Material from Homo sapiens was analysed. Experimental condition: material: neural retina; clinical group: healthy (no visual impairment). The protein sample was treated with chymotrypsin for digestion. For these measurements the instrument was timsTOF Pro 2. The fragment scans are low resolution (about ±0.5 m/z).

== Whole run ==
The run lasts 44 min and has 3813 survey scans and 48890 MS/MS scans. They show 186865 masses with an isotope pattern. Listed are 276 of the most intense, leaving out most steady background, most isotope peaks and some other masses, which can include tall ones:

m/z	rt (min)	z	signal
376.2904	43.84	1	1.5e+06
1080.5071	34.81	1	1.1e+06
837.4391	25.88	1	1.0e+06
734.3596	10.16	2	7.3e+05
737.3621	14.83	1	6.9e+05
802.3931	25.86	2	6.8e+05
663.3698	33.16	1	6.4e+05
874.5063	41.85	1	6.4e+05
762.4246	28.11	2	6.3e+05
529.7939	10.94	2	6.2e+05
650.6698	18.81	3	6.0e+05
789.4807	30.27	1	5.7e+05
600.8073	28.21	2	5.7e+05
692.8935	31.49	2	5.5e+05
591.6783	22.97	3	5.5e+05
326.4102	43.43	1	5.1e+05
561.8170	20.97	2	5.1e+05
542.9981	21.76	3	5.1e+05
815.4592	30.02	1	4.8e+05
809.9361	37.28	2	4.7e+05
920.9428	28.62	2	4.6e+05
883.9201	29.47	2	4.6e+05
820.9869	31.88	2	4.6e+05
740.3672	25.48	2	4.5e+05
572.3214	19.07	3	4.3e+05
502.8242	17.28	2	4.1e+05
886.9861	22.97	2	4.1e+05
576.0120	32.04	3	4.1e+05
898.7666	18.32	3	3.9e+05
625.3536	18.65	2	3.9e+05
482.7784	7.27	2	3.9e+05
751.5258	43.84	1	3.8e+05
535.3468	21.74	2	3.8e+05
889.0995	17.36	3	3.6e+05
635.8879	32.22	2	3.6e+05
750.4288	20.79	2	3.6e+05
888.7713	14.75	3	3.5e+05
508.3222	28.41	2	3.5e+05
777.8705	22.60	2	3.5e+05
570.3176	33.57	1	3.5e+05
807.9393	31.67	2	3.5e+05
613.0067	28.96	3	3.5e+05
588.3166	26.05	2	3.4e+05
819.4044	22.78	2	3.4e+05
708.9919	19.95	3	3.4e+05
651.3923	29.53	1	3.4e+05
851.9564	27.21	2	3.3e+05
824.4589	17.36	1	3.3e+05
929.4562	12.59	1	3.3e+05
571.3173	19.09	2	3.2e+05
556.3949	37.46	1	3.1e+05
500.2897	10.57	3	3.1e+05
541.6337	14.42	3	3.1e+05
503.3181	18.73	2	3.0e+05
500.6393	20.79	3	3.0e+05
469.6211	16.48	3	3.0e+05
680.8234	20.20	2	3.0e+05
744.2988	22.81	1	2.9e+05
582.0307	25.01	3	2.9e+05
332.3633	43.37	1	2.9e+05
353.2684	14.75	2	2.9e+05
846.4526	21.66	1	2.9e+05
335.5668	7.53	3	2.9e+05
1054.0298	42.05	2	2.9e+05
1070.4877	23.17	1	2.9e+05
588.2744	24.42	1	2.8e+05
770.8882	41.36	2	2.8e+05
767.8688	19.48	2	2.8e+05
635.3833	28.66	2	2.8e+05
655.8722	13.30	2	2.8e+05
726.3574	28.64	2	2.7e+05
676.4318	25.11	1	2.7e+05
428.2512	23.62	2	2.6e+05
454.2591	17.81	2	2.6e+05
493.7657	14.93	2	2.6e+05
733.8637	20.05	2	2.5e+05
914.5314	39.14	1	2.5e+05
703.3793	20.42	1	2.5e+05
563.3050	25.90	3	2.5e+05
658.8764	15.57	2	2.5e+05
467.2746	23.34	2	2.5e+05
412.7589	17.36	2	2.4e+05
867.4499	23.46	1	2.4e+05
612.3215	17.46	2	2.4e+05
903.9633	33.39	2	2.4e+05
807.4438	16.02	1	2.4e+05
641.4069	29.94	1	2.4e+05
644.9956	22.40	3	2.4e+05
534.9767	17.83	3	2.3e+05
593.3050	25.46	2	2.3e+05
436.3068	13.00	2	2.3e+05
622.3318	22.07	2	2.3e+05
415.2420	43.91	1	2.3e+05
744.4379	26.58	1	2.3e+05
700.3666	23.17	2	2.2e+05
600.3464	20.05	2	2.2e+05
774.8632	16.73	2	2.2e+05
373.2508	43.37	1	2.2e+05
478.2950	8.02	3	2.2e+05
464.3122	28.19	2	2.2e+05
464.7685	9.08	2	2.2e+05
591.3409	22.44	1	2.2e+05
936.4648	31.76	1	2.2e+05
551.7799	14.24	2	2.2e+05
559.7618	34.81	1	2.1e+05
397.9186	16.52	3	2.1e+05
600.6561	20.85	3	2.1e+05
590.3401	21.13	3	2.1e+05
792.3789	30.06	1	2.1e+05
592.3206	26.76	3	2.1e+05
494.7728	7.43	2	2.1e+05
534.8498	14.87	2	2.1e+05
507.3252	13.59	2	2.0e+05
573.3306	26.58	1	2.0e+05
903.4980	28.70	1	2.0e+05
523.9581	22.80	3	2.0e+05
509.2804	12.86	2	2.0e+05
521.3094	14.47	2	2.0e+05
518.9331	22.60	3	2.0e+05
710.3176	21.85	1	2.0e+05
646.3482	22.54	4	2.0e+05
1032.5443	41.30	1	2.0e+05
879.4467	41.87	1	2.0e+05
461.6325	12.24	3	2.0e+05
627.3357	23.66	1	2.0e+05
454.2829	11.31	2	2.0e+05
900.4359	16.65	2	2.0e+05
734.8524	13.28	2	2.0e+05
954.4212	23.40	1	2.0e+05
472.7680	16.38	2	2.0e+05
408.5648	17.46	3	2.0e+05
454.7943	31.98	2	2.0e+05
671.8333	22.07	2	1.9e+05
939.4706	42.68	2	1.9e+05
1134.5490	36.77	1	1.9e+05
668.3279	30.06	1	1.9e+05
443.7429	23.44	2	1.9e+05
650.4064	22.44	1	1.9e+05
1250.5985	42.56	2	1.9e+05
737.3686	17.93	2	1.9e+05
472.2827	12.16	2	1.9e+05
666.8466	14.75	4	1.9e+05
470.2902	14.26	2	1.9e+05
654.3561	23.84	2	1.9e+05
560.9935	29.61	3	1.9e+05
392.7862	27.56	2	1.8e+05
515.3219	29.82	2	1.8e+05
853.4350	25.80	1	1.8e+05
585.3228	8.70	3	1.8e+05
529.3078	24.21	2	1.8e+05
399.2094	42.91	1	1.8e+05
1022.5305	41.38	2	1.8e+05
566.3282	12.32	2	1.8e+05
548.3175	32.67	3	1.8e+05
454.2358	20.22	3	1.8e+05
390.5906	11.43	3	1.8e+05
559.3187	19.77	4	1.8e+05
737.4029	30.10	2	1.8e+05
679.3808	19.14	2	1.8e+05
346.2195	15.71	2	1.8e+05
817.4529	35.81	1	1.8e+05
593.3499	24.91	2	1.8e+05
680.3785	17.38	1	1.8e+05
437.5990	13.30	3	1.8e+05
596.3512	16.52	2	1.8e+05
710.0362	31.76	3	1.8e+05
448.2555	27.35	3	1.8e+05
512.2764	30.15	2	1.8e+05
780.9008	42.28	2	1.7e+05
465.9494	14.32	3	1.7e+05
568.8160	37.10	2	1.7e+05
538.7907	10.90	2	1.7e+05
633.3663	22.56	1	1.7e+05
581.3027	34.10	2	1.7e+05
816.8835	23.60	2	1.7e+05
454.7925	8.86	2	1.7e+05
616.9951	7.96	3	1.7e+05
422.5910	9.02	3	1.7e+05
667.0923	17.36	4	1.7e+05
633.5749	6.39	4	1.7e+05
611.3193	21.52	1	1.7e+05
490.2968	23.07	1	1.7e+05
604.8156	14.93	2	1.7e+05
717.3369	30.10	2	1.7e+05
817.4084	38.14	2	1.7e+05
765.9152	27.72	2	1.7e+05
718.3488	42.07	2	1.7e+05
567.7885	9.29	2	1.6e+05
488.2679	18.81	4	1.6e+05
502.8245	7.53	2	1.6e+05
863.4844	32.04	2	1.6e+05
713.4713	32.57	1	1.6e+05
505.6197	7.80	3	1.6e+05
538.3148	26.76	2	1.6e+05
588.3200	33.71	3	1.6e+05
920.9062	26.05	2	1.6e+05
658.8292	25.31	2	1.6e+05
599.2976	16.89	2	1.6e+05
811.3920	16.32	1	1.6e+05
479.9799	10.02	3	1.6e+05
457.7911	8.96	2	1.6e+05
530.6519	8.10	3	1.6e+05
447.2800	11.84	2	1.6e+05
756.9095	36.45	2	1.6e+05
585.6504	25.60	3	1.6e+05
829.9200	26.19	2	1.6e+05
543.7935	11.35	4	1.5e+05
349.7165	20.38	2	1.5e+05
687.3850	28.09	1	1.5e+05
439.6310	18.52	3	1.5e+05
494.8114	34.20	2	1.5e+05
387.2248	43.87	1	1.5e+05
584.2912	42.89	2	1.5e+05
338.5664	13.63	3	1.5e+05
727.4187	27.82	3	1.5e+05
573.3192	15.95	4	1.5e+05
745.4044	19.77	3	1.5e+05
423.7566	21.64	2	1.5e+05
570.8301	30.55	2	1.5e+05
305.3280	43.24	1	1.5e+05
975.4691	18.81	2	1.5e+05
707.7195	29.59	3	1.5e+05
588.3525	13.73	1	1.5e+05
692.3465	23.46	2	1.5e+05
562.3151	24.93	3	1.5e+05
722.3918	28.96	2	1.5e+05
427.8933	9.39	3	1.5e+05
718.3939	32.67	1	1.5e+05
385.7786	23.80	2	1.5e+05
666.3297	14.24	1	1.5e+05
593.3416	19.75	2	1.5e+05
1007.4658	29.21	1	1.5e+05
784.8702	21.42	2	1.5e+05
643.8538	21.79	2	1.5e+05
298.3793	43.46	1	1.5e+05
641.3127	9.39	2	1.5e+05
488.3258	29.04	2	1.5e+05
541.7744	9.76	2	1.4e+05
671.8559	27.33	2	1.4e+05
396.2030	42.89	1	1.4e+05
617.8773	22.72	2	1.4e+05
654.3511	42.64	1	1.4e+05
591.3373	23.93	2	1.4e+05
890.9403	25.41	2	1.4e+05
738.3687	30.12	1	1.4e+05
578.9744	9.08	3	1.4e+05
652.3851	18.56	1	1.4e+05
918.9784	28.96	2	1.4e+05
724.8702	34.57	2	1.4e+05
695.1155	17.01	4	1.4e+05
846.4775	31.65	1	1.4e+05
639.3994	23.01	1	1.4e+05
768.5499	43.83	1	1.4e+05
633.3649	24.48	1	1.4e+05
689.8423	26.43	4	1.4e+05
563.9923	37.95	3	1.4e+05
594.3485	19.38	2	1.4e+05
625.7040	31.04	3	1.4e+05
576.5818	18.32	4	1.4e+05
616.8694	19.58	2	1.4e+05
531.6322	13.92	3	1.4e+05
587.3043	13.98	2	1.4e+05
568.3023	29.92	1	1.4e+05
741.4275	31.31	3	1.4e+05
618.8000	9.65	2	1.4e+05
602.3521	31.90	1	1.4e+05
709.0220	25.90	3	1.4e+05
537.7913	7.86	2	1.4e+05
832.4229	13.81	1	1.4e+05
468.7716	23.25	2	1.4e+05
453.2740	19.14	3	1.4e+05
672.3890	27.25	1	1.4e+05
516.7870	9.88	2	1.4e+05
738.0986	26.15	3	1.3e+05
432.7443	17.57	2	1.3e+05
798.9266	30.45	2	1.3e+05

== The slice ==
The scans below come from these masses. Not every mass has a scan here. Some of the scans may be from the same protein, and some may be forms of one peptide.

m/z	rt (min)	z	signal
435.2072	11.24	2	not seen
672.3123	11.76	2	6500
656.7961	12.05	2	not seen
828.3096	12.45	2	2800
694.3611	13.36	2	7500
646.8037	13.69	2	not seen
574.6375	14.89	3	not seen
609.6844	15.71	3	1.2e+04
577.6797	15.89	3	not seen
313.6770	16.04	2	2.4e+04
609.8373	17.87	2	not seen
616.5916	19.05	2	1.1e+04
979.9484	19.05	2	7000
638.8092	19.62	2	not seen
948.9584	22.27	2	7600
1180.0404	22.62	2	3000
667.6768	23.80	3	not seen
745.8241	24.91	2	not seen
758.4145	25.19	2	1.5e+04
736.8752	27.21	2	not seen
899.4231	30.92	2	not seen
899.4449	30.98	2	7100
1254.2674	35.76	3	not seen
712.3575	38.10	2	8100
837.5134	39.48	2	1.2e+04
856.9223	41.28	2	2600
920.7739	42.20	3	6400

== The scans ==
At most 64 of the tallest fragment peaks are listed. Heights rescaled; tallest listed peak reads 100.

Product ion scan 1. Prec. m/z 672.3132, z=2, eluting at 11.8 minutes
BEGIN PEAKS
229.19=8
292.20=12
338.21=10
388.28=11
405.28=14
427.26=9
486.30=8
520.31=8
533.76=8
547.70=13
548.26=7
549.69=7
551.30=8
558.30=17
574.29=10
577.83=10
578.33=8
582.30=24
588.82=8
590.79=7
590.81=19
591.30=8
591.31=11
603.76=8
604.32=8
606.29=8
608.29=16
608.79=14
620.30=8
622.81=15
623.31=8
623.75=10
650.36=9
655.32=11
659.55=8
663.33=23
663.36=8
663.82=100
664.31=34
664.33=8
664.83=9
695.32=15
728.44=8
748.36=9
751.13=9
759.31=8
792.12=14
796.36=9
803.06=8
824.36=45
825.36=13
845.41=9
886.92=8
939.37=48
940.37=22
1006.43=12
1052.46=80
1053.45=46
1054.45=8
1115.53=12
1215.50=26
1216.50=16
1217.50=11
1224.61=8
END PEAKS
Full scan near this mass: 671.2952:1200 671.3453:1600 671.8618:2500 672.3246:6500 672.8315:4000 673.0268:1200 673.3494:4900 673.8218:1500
Top hit: KYIDENQDRY (99%)
From: Cytosolic non-specific dipeptidase (CNDP2, Q96KP4)
Assigned peaks:
- b(2), 292.20
- y(2), 338.21
- b(3)-NH3, 388.28
- b(3), 405.28
- b(4), 520.31
- y(9)^2+, 608.29
- precursor-H2O^2+, 663.33
- y(5), 695.32
- y(6), 824.36
- y(6) M+1, 825.36
- y(7), 939.37
- y(7) M+1, 940.37
- b(8), 1006.43
- y(8), 1052.46
- y(8) M+1, 1053.45
- y(9), 1215.50
- y(9) M+1, 1216.50

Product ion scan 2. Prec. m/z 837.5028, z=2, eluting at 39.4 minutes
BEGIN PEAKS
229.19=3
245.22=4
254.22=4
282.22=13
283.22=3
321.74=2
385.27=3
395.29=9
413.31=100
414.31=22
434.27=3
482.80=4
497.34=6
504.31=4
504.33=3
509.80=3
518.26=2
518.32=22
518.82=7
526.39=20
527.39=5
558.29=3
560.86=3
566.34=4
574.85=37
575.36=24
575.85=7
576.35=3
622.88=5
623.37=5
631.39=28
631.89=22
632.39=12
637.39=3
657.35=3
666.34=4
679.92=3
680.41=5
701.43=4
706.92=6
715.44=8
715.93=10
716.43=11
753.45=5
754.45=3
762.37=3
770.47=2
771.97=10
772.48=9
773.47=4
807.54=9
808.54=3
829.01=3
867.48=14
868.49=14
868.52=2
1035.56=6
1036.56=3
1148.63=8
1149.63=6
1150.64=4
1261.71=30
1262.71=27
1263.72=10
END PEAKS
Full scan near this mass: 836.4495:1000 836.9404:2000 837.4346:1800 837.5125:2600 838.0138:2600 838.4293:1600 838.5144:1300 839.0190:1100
Top hit: RQVIQQNPALLPALL (99%)
From: UV excision repair protein RAD23 homolog A (RAD23A, P54725)
Assigned peaks:
- y(2), 245.22
- y(4)-H2O, 395.29
- y(4), 413.31
- y(4) M+1, 414.31
- b(4), 497.34
- b(9)^2+, 518.32
- y(5), 526.39
- y(5) M+1, 527.39
- b(10)^2+, 574.85
- b(11)^2+, 631.39
- b(6), 753.45
- b(6) M+1, 754.45
- b(14)^2+, 771.97
- y(8), 807.54
- y(8) M+1, 808.54
- b(7), 867.48
- b(9), 1035.56
- b(9) M+1, 1036.56
- b(10), 1148.63
- b(10) M+1, 1149.63
- b(11), 1261.71
- b(11) M+1, 1262.71

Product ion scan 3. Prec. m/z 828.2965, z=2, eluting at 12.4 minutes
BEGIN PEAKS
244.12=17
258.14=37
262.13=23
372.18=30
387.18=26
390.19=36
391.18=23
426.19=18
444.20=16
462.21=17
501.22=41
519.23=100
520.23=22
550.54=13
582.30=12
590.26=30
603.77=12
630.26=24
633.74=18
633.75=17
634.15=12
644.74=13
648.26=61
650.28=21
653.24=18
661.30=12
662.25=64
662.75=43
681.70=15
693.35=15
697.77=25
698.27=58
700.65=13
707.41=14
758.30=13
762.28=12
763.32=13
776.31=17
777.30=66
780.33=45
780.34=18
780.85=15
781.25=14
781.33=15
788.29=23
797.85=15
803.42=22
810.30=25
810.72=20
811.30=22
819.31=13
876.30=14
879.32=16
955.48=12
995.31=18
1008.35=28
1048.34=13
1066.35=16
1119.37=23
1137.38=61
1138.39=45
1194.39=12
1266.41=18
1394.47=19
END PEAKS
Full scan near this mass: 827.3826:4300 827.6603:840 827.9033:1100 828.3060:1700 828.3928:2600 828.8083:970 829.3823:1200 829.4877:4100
Top hit: TSDSAGEECDAAEGAEN (99%)
From: 14-3-3 protein theta (YWHAQ, P27348)
Assigned peaks:
- y(2)-H2O, 244.12
- y(2), 262.13
- y(4)-H2O, 372.18
- y(4), 390.19
- b(4), 391.18
- b(5)-H2O, 444.20
- b(5), 462.21
- b(6)-H2O, 501.22
- y(5) or b(6), 519.23
- y(6), 590.26
- b(7)-H2O, 630.26
- b(7), 648.26
- y(7), 661.30
- y(8)-H2O, 758.30
- y(8), 776.31
- b(8), 777.30
- precursor-H2O^2+, 819.31
- y(9), 879.32
- b(10), 995.31
- y(10), 1008.35
- b(11)-H2O, 1048.34
- b(11), 1066.35
- b(12)-H2O or y(11)-H2O, 1119.37
- y(11), 1137.38
- y(11) M+1, 1138.39
- y(12), 1194.39
- b(13), 1266.41
- b(15), 1394.47

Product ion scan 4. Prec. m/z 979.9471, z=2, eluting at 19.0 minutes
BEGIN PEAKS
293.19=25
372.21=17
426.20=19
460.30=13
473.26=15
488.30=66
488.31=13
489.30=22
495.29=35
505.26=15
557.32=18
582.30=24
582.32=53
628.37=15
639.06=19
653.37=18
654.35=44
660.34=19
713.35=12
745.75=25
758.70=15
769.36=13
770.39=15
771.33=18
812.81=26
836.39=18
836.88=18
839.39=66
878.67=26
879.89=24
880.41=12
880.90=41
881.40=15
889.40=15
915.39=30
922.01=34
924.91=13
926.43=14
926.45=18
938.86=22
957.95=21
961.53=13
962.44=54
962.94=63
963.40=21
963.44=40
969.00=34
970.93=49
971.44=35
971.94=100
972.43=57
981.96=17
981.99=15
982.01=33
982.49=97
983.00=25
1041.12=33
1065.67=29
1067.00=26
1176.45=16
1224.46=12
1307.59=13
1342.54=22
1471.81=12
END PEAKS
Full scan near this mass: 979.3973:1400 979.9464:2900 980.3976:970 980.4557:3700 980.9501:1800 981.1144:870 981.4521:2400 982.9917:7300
Top hit: ISSSLENSTNSADASSNKF (99%)
From: Ran-binding protein 3 (RANBP3, Q9H6Z4)
Assigned peaks:
- a(5), 460.30
- b(5), 488.30
- y(4), 495.29
- y(5), 582.32
- y(6), 653.37
- b(7)-H2O, 713.35
- y(16)^2+, 836.39
- y(8), 839.39
- y(9), 926.45
- precursor-H2O^2+, 970.93
- y(13), 1342.54
- y(14), 1471.81

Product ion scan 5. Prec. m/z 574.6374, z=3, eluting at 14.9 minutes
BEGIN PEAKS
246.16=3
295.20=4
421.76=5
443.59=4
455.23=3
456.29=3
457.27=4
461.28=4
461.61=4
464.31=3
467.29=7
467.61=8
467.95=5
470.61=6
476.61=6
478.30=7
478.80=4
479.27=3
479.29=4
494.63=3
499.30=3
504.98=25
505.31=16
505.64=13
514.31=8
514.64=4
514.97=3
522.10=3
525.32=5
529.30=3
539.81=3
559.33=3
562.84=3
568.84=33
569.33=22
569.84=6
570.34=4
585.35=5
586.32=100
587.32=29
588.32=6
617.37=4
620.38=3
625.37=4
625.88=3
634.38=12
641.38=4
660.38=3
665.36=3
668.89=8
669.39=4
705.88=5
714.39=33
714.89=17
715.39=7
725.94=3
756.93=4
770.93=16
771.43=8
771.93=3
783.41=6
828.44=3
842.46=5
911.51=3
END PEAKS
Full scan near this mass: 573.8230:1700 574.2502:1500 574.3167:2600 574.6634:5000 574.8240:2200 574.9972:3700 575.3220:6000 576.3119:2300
Top hit: GRLGSDPQKKTVC(+57.02)IY (99%)
From: Cytosolic non-specific dipeptidase (CNDP2, Q96KP4)
Assigned peaks:
- y(2), 295.20
- y(3), 455.23
- b(6), 586.32
- b(6) M+1, 587.32
- b(12)^2+, 634.38
- b(13)^2+, 714.39
- b(14)^2+, 770.93
- y(6), 783.41
- y(7), 911.51

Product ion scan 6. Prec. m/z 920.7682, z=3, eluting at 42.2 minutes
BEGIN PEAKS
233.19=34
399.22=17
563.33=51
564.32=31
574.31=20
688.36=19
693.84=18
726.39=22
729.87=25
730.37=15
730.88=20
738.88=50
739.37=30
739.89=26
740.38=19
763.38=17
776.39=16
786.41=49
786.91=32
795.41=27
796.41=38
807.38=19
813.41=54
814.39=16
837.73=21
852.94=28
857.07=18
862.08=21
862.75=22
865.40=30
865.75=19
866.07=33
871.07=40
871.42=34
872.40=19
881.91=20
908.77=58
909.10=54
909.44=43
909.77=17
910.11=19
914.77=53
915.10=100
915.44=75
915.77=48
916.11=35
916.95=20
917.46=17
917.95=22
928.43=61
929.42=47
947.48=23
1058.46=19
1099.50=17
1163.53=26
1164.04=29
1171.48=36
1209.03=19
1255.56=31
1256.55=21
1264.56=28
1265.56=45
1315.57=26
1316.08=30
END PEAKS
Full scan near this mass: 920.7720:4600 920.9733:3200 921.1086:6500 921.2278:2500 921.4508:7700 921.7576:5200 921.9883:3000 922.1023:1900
Top hit: AKTAFDEAIAELDTLNEDSYKDSTL (99%)
From: 14-3-3 protein theta (YWHAQ, P27348)
Assigned peaks:
- y(2), 233.19
- y(5), 563.33
- b(11)^2+, 574.31
- b(13)^2+, 688.36
- y(6), 726.39
- b(14)-H2O^2+, 729.87
- b(14)^2+, 738.88
- b(7), 763.38
- b(21)^3+, 776.39
- b(15)-H2O^2+, 786.41
- b(15)^2+ or y(7)-H2O, 795.41
- y(7)-NH3, 796.41
- y(14)^2+, 807.38
- y(7), 813.41
- y(7) M+1, 814.39
- precursor-H2O^3+, 915.10
- y(8), 928.43
- b(9), 947.48
- b(20)^2+, 1099.50
- b(21)^2+, 1164.04
- y(10), 1171.48
- b(23)-H2O^2+, 1255.56
- b(23)^2+, 1264.56
- b(24)^2+, 1315.57

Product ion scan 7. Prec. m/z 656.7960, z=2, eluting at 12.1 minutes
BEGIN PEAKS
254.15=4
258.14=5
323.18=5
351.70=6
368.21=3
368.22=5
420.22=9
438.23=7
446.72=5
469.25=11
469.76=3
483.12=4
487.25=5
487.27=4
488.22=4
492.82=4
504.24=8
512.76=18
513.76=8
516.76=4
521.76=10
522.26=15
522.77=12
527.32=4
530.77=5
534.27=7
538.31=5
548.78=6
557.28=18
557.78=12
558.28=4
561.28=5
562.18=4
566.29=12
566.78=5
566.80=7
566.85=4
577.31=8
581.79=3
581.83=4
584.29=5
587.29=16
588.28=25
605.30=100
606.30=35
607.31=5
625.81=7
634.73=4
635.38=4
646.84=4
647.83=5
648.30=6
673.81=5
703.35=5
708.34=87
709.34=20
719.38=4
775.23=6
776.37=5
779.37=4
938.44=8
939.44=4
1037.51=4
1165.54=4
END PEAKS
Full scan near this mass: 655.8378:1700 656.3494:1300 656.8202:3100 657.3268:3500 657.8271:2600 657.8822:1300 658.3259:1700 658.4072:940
Top hit: QHGGPGAPPSSSAY (99%)
From: Protein transport protein Sec31A (SEC31A, O94979)
Assigned peaks:
- b(3), 323.18
- b(6), 534.27
- b(13)^2+, 566.29
- a(7), 577.31
- b(7)-H2O, 587.29
- b(7)-NH3, 588.28
- b(7), 605.30
- b(7) M+1, 606.30
- y(7), 708.34
- y(7) M+1, 709.34
- y(8), 779.37

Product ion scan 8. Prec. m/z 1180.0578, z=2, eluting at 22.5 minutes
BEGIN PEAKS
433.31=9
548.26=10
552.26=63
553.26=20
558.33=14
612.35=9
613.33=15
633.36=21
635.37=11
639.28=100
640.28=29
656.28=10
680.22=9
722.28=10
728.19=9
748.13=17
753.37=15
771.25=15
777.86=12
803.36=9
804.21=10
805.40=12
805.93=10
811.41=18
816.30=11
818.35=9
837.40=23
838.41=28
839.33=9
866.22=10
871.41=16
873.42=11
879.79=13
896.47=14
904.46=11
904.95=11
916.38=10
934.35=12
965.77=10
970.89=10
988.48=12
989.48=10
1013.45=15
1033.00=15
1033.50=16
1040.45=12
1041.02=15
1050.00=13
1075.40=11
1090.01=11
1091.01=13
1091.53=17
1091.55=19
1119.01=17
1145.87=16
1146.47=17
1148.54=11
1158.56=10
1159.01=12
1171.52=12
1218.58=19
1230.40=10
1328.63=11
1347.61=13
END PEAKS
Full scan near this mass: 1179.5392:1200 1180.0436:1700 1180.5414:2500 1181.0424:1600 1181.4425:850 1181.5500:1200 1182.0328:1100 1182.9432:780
Top hit: AQRQEEEAAQQGPVVVSPASDY (99%)
From: Sperm-associated antigen 7 (SPAG7, O75391)
Assigned peaks:
- y(5), 552.26
- y(5) M+1, 553.26
- b(5), 613.33
- y(6), 639.28
- y(6) M+1, 640.28
- y(8), 837.40
- b(7), 871.41
- b(9), 1013.45
- y(10), 1033.50
- y(12), 1218.58
- y(13)-H2O, 1328.63

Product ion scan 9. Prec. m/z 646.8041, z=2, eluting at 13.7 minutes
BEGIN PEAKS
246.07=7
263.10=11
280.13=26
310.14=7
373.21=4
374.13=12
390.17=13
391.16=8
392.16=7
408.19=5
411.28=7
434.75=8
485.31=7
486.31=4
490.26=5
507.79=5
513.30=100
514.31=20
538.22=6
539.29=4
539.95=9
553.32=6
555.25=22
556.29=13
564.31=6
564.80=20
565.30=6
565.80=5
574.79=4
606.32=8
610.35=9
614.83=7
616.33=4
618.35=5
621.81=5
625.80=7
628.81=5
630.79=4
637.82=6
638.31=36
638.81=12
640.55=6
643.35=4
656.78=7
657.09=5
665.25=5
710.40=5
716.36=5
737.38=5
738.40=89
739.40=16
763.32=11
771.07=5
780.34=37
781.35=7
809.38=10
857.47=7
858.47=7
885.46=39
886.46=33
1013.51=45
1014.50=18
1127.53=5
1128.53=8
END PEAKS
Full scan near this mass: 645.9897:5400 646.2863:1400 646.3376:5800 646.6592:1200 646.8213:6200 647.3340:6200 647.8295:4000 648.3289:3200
Top hit: LRDQPQFQNM(+15.99) (99%)
From: UV excision repair protein RAD23 homolog A (RAD23A, P54725)
Assigned peaks:
- y(2)-NH3, 263.10
- y(2), 280.13
- y(3)-H2O, 390.17
- y(3), 408.19
- a(4), 485.31
- b(4), 513.30
- b(4) M+1, 514.31
- y(4)-NH3, 538.22
- y(4), 555.25
- b(5), 610.35
- precursor-H2O^2+, 637.82
- y(5)-H2O, 665.25
- a(6), 710.40
- b(6), 738.40
- b(6) M+1, 739.40
- y(6)-NH3, 763.32
- y(6), 780.34
- y(6) M+1, 781.35
- a(7), 857.47
- b(7), 885.46
- b(8), 1013.51
- b(8) M+1, 1014.50
- b(9), 1127.53

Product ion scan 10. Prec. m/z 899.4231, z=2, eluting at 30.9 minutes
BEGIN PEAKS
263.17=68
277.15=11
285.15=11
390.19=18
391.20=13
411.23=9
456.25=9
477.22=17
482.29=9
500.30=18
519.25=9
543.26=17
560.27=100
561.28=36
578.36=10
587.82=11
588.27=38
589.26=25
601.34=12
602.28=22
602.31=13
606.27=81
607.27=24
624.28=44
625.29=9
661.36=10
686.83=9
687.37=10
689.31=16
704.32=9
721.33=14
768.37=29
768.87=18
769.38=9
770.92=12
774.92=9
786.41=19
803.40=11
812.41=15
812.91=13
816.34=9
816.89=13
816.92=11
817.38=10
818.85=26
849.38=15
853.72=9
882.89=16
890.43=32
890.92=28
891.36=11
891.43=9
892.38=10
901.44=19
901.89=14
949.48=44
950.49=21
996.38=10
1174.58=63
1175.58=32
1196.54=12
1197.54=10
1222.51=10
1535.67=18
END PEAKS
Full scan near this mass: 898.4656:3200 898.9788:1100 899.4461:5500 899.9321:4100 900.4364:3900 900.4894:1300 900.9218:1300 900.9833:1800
Top hit: SSQSSFPQPHLPGGQPF (90%)
From: Protein transport protein Sec31A (SEC31A, O94979)
Assigned peaks:
- y(2), 263.17
- b(3)-H2O, 285.15
- b(4), 390.19
- y(3), 391.20
- b(5), 477.22
- y(11)^2+, 588.27
- y(6), 602.28
- b(6)-H2O, 606.27
- b(6), 624.28
- b(6) M+1, 625.29
- y(12)^2+, 661.36
- b(7)-NH3, 704.32
- b(7), 721.33
- b(15)^2+, 768.37
- y(15)^2+, 812.41
- b(16)^2+, 816.89
- b(8), 849.38
- precursor-H2O^2+, 890.43
- y(9), 949.48
- y(9) M+1, 950.49
- y(11), 1174.58
- y(11) M+1, 1175.58
- b(11), 1196.54
- b(11) M+1, 1197.54
- b(15), 1535.67

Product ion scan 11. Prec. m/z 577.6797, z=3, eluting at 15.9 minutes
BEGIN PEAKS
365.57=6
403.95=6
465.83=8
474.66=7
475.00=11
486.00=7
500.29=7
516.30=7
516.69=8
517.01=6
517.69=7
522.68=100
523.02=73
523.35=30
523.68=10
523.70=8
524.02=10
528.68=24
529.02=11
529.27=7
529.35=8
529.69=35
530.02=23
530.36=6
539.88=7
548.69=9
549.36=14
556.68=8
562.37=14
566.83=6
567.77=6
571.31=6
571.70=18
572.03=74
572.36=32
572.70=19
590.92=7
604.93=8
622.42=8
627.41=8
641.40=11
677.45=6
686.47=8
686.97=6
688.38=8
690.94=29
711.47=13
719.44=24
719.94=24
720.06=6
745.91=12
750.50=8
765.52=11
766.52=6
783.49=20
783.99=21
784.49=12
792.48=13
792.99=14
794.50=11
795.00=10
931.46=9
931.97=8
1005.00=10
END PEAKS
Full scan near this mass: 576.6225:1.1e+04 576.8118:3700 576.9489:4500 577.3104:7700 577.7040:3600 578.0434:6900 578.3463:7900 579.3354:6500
Top hit: SGSGAKTVIPRKVVGKF (99%)
From: Cytosolic non-specific dipeptidase (CNDP2, Q96KP4)
Assigned peaks:
- y(8)^2+, 465.83
- y(9)^2+, 522.68
- y(15)^3+, 529.69
- y(5), 549.36
- b(7)-H2O, 571.31
- y(11)^2+, 622.42
- b(13)^2+, 641.40
- y(6), 677.45
- y(12)^2+, 686.47
- b(8), 688.38
- b(14)^2+, 690.94
- b(15)^2+, 719.44
- y(14)^2+, 750.50
- b(16)^2+ or b(9)-H2O, 783.49

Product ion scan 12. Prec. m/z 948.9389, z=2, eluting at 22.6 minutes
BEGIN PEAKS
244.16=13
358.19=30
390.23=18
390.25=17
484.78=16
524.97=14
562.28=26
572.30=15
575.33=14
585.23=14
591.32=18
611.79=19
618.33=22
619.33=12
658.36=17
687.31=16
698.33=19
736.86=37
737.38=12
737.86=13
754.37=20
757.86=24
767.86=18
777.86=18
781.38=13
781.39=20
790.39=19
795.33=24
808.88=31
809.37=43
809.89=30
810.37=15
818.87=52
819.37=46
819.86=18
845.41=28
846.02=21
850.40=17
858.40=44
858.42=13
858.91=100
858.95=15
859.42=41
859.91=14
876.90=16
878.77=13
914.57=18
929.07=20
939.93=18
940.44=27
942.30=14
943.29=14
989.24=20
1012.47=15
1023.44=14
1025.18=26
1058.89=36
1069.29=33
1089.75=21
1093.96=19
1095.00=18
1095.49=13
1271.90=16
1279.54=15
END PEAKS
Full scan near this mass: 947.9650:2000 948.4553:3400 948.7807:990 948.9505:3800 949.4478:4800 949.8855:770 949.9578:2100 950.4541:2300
Top hit: FIEVEC(+57.02)SNKDLHSGVY (99%)
From: Cytosolic non-specific dipeptidase (CNDP2, Q96KP4)
Assigned peaks:
- b(3), 390.23
- y(5), 562.28
- b(5), 618.33
- b(12)^2+, 736.86
- y(13)^2+, 754.37
- y(7), 790.39
- b(14)^2+, 808.88
- y(14)^2+, 818.87
- b(15)^2+, 858.40
- precursor-H2O^2+, 939.93
- y(11), 1279.54

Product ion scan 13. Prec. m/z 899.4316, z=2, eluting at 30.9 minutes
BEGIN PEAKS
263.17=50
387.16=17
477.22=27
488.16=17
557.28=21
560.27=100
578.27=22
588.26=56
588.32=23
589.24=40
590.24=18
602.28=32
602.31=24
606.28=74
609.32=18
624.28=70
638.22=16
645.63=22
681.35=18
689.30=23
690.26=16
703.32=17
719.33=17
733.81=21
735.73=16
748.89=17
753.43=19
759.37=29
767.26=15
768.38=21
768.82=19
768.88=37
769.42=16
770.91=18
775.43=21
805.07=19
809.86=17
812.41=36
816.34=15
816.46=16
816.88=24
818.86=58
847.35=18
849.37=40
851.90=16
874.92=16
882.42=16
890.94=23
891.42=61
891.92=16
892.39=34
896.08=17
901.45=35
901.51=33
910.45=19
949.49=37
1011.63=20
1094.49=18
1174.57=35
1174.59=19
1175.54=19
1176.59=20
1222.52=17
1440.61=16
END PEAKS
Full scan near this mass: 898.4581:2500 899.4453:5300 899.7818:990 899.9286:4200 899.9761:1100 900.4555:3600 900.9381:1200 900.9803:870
Same precursor as scan 10 and at about the same time. The peaks in common include scan 10's b(15)^2+, b(16)^2+, y(2), y(6), y(9), y(11), y(11)^2+ and y(15)^2+.
Top hit: SSQSSFPQPHLPGGQPF (90%)
From: Protein transport protein Sec31A (SEC31A, O94979)
Assigned peaks:
- y(2), 263.17
- b(5), 477.22
- y(5)-NH3, 488.16
- y(11)^2+, 588.26
- y(6), 602.28
- b(6)-H2O, 606.28
- b(6), 624.28
- b(7)-H2O, 703.32
- b(15)^2+, 768.38
- y(15)^2+, 812.41
- b(16)^2+, 816.88
- b(8), 849.37
- y(9), 949.49
- y(11), 1174.57

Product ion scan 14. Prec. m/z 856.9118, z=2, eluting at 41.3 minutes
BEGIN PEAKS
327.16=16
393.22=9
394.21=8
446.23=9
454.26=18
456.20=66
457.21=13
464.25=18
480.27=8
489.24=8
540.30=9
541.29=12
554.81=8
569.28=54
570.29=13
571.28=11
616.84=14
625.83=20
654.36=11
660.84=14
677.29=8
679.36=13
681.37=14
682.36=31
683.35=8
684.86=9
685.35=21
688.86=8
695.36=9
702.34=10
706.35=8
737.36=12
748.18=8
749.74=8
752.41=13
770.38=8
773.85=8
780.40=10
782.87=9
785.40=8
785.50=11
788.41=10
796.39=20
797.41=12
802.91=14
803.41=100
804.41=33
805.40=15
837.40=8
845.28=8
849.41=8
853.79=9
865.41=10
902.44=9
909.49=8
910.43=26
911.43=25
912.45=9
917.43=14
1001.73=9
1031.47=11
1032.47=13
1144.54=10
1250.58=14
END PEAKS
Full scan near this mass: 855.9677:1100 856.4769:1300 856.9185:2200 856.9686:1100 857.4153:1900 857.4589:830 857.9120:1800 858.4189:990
Top hit: YYEILNNPELAC(+57.02)TL (99%)
From: 14-3-3 protein theta (YWHAQ, P27348)
Assigned peaks:
- b(2), 327.16
- y(3), 393.22
- y(4)-H2O, 446.23
- b(3), 456.20
- b(3) M+1, 457.21
- y(4), 464.25
- a(4), 541.29
- b(4), 569.28
- b(4) M+1, 570.29
- a(5), 654.36
- b(5), 682.36
- b(5) M+1, 683.35
- y(6), 706.35
- y(7)-H2O, 785.40
- b(6), 796.39
- b(6) M+1, 797.41
- y(7), 803.41
- y(7) M+1, 804.41
- b(7), 910.43
- y(8), 917.43
- y(9), 1031.47
- y(10), 1144.54

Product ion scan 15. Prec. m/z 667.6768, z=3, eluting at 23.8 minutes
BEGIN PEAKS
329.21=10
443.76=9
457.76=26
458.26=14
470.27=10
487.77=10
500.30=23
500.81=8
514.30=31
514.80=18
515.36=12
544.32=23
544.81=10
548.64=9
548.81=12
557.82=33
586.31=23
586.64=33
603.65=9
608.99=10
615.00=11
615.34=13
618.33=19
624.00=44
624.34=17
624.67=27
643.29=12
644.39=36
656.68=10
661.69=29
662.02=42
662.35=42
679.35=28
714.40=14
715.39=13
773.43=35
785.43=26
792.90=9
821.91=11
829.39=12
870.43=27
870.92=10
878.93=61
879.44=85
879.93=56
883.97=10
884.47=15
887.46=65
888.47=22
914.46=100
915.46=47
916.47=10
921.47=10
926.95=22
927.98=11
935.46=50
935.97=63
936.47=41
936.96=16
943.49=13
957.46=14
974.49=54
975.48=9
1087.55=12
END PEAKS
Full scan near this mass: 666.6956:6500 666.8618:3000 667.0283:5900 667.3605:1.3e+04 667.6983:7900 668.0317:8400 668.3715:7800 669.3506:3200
Top hit: KAVTEQGAELSNEERNLL (99%)
From: 14-3-3 protein theta (YWHAQ, P27348)
Assigned peaks:
- b(6)^2+, 329.21
- b(9)^2+, 457.76
- y(8)^2+, 487.77
- b(10)^2+, 514.30
- y(4), 515.36
- y(9)^2+, 544.32
- b(11)^2+, 557.82
- b(16)^3+, 586.64
- y(10)^2+, 608.99
- b(12)^2+, 615.00
- b(17)^3+, 624.00
- y(5), 644.39
- precursor-H2O^3+, 662.02
- b(13)^2+, 679.35
- b(7), 714.40
- y(6), 773.43
- b(8), 785.43
- b(15)^2+, 821.91
- b(16)^2+, 878.93
- y(7), 887.46
- y(7) M+1, 888.47
- b(9), 914.46
- b(9) M+1, 915.46
- b(17)^2+, 935.97
- y(8)-NH3, 957.46
- y(8), 974.49
- y(8) M+1, 975.48
- y(9), 1087.55

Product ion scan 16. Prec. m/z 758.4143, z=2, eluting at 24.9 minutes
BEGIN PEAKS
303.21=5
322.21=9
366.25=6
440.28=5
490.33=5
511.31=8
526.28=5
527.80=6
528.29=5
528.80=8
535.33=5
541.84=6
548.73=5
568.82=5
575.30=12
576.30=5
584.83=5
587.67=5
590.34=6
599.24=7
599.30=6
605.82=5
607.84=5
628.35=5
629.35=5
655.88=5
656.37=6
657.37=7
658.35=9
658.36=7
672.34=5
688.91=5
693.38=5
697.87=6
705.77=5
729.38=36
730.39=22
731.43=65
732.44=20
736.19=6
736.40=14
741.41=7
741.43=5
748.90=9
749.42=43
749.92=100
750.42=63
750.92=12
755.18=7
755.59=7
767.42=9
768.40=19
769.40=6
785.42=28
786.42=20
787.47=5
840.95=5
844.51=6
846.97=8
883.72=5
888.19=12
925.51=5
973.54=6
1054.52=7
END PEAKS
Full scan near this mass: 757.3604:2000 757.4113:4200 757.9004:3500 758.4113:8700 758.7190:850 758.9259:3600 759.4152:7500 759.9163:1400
Top hit: QKTGQEIPVNVRF (99%)
From: Cytosolic non-specific dipeptidase (CNDP2, Q96KP4)
Assigned peaks:
- y(2), 322.21
- b(5)-NH3, 526.28
- y(4), 535.33
- b(6), 672.34
- y(6), 731.43
- y(6) M+1, 732.44
- precursor-H2O^2+, 749.42
- b(7)-H2O, 767.42
- b(7)-NH3, 768.40
- b(7)-NH3 M+1, 769.40
- b(7), 785.42
- y(7), 844.51
- y(8), 973.54

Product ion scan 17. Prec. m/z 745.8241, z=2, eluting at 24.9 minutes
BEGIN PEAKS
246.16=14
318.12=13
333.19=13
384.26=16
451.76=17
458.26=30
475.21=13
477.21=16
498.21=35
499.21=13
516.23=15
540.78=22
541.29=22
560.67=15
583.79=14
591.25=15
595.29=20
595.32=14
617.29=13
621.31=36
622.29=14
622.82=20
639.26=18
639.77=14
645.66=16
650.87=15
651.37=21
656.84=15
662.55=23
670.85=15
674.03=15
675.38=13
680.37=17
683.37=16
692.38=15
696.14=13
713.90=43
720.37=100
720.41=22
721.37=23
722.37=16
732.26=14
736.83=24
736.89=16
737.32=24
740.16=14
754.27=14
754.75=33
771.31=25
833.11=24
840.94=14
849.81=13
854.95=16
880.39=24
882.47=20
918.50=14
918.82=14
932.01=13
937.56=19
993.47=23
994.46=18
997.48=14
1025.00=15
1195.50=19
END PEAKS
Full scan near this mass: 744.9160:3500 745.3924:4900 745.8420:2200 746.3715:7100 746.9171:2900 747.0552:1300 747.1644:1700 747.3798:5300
Top hit: KDVDYVC(+57.02)ISDNY (99%)
From: Cytosolic non-specific dipeptidase (CNDP2, Q96KP4)
Assigned peaks:
- b(4), 458.26
- y(4), 498.21
- y(4) M+1, 499.21
- b(5), 621.31
- b(5) M+1, 622.29
- a(6), 692.38
- b(6), 720.37
- precursor-H2O^2+, 736.83
- y(6)-NH3, 754.27
- y(6), 771.31
- b(7), 880.39
- b(8), 993.47
- b(8) M+1, 994.46
- b(10), 1195.50

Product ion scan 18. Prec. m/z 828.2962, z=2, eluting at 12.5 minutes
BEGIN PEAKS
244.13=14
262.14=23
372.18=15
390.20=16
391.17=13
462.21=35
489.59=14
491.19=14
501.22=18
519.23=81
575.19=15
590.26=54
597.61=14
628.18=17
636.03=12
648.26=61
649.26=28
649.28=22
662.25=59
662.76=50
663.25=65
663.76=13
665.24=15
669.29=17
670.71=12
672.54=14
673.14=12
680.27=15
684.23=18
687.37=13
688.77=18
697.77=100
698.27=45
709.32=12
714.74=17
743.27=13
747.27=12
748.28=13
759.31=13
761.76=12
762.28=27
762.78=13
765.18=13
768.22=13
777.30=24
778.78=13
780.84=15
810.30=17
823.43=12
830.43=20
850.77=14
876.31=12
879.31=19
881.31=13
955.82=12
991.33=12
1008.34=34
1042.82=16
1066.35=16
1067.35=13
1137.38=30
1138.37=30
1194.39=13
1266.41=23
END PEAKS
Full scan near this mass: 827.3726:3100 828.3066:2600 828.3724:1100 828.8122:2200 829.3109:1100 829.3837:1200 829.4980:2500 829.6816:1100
Same precursor as scan 3 and at about the same time. Recurring here: scan 3's b(11), b(13), y(2), y(4), y(6), y(9), y(10) and y(12).
Top hit: TSDSAGEECDAAEGAEN (99%)
From: 14-3-3 protein theta (YWHAQ, P27348)
Assigned peaks:
- y(2)-H2O, 244.13
- y(2), 262.14
- y(4)-H2O, 372.18
- y(4), 390.20
- b(4), 391.17
- b(5), 462.21
- a(6), 491.19
- b(6)-H2O or y(5)-H2O, 501.22
- y(5) or b(6), 519.23
- y(6), 590.26
- b(7), 648.26
- b(7) M+1, 649.26
- b(8)-H2O or y(8)-NH3, 759.31
- b(8), 777.30
- y(9), 879.31
- y(10)-NH3, 991.33
- y(10), 1008.34
- b(11), 1066.35
- b(11) M+1, 1067.35
- y(11) or b(12), 1137.38
- y(12), 1194.39
- b(13), 1266.41

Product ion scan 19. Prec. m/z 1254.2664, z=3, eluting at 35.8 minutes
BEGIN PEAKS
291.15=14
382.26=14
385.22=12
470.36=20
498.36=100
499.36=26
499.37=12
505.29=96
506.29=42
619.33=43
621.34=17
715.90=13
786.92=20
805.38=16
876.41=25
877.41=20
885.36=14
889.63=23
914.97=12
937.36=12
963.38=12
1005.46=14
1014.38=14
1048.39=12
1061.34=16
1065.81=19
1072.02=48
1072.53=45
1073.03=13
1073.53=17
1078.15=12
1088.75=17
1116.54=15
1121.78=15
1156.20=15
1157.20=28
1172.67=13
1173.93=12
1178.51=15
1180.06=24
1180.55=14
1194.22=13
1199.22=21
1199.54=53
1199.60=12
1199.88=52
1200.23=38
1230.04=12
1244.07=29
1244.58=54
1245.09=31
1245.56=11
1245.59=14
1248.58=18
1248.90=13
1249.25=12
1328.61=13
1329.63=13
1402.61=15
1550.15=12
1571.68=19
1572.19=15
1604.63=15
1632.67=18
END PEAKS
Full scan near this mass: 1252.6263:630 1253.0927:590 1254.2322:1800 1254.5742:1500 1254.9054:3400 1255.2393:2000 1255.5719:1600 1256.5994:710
Top hit: LLTGIPGSPEPEHGSVQESQVSEQPATEAGENPLEF (90%)
From: a variant or close relative of UV excision repair protein RAD23 homolog A (RAD23A, P54725)
Assigned peaks:
- b(4), 385.22
- a(5), 470.36
- b(5), 498.36
- b(5) M+1, 499.36
- y(4), 505.29
- y(4) M+1, 506.29
- y(5), 619.33
- y(7), 805.38
- y(8), 876.41
- b(18)^2+, 914.97
- y(9), 1005.46
- b(21)^2+, 1072.02
- b(23)^2+, 1180.06
- b(24)^2+, 1244.58
- precursor-H2O^3+, 1248.58
- b(13) or b(26)^2+, 1328.61
- y(13), 1402.61
- b(31)^2+, 1572.19
- y(31)^2+, 1632.67

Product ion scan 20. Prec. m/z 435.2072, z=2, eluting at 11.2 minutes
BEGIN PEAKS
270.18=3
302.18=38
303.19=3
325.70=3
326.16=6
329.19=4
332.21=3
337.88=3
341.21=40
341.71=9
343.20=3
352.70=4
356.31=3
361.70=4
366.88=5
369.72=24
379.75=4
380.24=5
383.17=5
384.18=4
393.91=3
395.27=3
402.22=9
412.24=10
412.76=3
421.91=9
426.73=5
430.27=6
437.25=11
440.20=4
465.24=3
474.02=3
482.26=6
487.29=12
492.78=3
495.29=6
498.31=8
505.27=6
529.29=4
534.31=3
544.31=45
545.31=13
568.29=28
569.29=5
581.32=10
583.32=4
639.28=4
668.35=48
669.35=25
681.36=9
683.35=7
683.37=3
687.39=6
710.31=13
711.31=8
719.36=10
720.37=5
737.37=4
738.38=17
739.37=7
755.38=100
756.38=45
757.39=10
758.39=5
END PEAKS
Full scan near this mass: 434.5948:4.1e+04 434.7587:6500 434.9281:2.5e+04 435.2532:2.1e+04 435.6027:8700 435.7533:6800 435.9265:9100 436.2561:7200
Top hit: MGHGGKPW (99%)
From: Cytosolic non-specific dipeptidase (CNDP2, Q96KP4)
Assigned peaks:
- y(2), 302.18
- b(3), 326.16
- y(6)^2+, 341.21
- y(7)^2+, 369.72
- b(4), 383.17
- y(3)-H2O or a(5), 412.24
- y(3), 430.27
- b(5), 440.20
- y(4), 487.29
- y(5), 544.31
- y(5) M+1, 545.31
- b(6), 568.29
- b(6) M+1, 569.29
- y(6), 681.36
- y(7), 738.38
- y(7) M+1, 739.37

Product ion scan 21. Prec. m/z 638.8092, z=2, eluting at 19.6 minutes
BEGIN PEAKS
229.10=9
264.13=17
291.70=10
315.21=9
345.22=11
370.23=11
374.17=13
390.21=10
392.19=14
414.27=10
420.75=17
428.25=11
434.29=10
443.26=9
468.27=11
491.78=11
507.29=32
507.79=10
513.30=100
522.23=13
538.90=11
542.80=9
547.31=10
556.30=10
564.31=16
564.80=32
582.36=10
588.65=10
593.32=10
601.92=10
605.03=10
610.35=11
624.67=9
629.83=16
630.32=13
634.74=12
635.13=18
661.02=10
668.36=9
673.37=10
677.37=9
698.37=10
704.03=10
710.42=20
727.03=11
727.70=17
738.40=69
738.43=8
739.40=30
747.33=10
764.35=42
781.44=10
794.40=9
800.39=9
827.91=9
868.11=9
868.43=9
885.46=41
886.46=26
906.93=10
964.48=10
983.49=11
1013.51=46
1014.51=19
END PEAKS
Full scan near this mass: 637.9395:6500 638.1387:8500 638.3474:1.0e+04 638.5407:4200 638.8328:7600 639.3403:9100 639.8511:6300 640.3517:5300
Against scan 9, this peptide measures about 15.99 Da lighter. Recurring here: that scan's b(4), b(5), b(6), b(7) and b(8). Shifted by that mass: scan 9's y(2) to 264.13, y(3) to 392.19, y(6) to 764.35.
Top hit: LRDQPQFQNM (99%)
From: UV excision repair protein RAD23 homolog A (RAD23A, P54725)
Assigned peaks:
- y(2), 264.13
- y(3)-H2O, 374.17
- y(3), 392.19
- b(8)^2+, 507.29
- b(4), 513.30
- y(4)-NH3, 522.23
- y(9)^2+ or a(5), 582.36
- b(5)-NH3, 593.32
- b(5), 610.35
- precursor-H2O^2+, 629.83
- b(6), 738.40
- y(6)-NH3, 747.33
- y(6), 764.35
- b(7)-NH3, 868.43
- b(7), 885.46
- b(7) M+1, 886.46
- b(8), 1013.51
- b(8) M+1, 1014.51

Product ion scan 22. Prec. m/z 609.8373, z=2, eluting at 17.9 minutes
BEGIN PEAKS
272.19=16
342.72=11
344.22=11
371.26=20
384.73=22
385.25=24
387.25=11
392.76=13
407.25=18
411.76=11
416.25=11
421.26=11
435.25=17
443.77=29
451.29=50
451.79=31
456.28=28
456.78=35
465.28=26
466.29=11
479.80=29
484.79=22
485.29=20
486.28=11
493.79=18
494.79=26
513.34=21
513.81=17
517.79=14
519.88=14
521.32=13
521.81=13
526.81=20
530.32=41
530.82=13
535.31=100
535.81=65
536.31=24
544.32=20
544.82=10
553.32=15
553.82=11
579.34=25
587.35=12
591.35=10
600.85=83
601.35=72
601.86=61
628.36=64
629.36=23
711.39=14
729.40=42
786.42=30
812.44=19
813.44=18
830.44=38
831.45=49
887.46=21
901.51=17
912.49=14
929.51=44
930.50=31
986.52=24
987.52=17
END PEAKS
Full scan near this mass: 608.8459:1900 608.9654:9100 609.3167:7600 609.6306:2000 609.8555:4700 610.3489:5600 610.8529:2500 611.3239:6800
Top hit: RDIKDTTVGTL (99%)
From: 26S proteasome non-ATPase regulatory subunit 7 (PSMD7, P51665)
Assigned peaks:
- b(2) or y(3)-H2O, 272.19
- y(4)-H2O, 371.26
- b(3), 385.25
- a(4), 485.29
- b(4), 513.34
- y(6), 591.35
- precursor-H2O^2+, 600.85
- b(5), 628.36
- b(5) M+1, 629.36
- b(6)-H2O, 711.39
- b(6), 729.40
- b(7)-H2O, 812.44
- b(7), 830.44
- b(8)-NH3, 912.49
- b(8), 929.51
- b(8) M+1, 930.50
- b(9), 986.52
- b(9) M+1, 987.52

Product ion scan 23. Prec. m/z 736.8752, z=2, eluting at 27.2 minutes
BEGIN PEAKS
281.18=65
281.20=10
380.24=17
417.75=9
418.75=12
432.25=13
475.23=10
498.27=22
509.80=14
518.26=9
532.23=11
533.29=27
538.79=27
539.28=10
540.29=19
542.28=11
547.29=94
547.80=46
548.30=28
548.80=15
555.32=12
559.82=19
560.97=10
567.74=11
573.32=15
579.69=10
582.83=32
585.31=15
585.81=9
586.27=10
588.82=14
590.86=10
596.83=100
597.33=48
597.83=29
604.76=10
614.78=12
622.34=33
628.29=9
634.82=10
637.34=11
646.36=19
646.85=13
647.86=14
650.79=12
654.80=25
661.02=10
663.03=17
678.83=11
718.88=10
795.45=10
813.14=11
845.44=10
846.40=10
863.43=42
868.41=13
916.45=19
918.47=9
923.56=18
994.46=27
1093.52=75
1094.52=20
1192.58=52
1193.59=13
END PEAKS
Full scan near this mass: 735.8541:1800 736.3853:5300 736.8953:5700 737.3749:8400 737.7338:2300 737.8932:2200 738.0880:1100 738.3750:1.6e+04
Top hit: YLKTNDQMVVVY (90%)
From: 26S proteasome non-ATPase regulatory subunit 7 (PSMD7, P51665)
Assigned peaks:
- y(2), 281.18
- y(3), 380.24
- b(9)^2+, 547.29
- b(10)^2+, 596.83
- b(11)^2+ or y(11)-H2O^2+, 646.36
- b(7)-H2O, 845.44
- b(7)-NH3, 846.40
- b(7), 863.43
- b(8), 994.46
- b(9), 1093.52
- b(9) M+1, 1094.52
- b(10), 1192.58
- b(10) M+1, 1193.59

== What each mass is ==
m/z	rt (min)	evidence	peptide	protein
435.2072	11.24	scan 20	MGHGGKPW	CNDP2
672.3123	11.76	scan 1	KYIDENQDRY	CNDP2
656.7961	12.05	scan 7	QHGGPGAPPSSSAY	SEC31A
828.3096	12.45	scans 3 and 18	TSDSAGEECDAAEGAEN	YWHAQ
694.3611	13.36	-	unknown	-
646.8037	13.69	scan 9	LRDQPQFQNM(+15.99)	RAD23A
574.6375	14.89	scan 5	GRLGSDPQKKTVC(+57.02)IY	CNDP2
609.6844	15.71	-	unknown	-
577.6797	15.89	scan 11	SGSGAKTVIPRKVVGKF	CNDP2
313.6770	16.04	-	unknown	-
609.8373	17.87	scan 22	RDIKDTTVGTL	PSMD7
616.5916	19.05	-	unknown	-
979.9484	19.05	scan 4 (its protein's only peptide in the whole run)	ISSSLENSTNSADASSNKF	RANBP3 (rests on one peptide)
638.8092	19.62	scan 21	LRDQPQFQNM	RAD23A
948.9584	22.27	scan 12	FIEVEC(+57.02)SNKDLHSGVY	CNDP2
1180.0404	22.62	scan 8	AQRQEEEAAQQGPVVVSPASDY	SPAG7
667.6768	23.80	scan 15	KAVTEQGAELSNEERNLL	YWHAQ
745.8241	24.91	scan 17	KDVDYVC(+57.02)ISDNY	CNDP2
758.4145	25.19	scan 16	QKTGQEIPVNVRF	CNDP2
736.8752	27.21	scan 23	YLKTNDQMVVVY	PSMD7
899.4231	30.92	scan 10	SSQSSFPQPHLPGGQPF	SEC31A
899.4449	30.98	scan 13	SSQSSFPQPHLPGGQPF	SEC31A
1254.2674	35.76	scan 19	LLTGIPGSPEPEHGSVQESQVSEQPATEAGENPLEF	a variant or close relative of RAD23A
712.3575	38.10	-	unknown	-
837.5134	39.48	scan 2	RQVIQQNPALLPALL	RAD23A
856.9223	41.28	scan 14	YYEILNNPELAC(+57.02)TL	YWHAQ
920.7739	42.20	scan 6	AKTAFDEAIAELDTLNEDSYKDSTL	YWHAQ

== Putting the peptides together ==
- Scans 1, 5, 11, 12, 16, 17 and 20: 7 peptides of Cytosolic non-specific dipeptidase (CNDP2, Q96KP4). These scans cover residues 9-18, 83-97, 148-160, 186-197, 217-232, 324-340 and 378-385 of its 475 residues.
- Scans 2, 9, 19 and 21: 3 peptides of UV excision repair protein RAD23 homolog A (RAD23A, P54725) or of its close relatives.
- Scans 3, 6, 14, 15 and 18: 4 peptides of 14-3-3 protein theta (YWHAQ, P27348). These scans cover residues 27-44, 178-216 and 229-245 of its 245 residues.
- Scans 7, 10 and 13: 2 peptides of Protein transport protein Sec31A (SEC31A, O94979). These scans cover residues 954-967 and 1047-1063 of its 1220 residues.
- Scans 22 and 23: 2 peptides of 26S proteasome non-ATPase regulatory subunit 7 (PSMD7, P51665). These scans cover residues 177-187 and 250-261 of its 324 residues.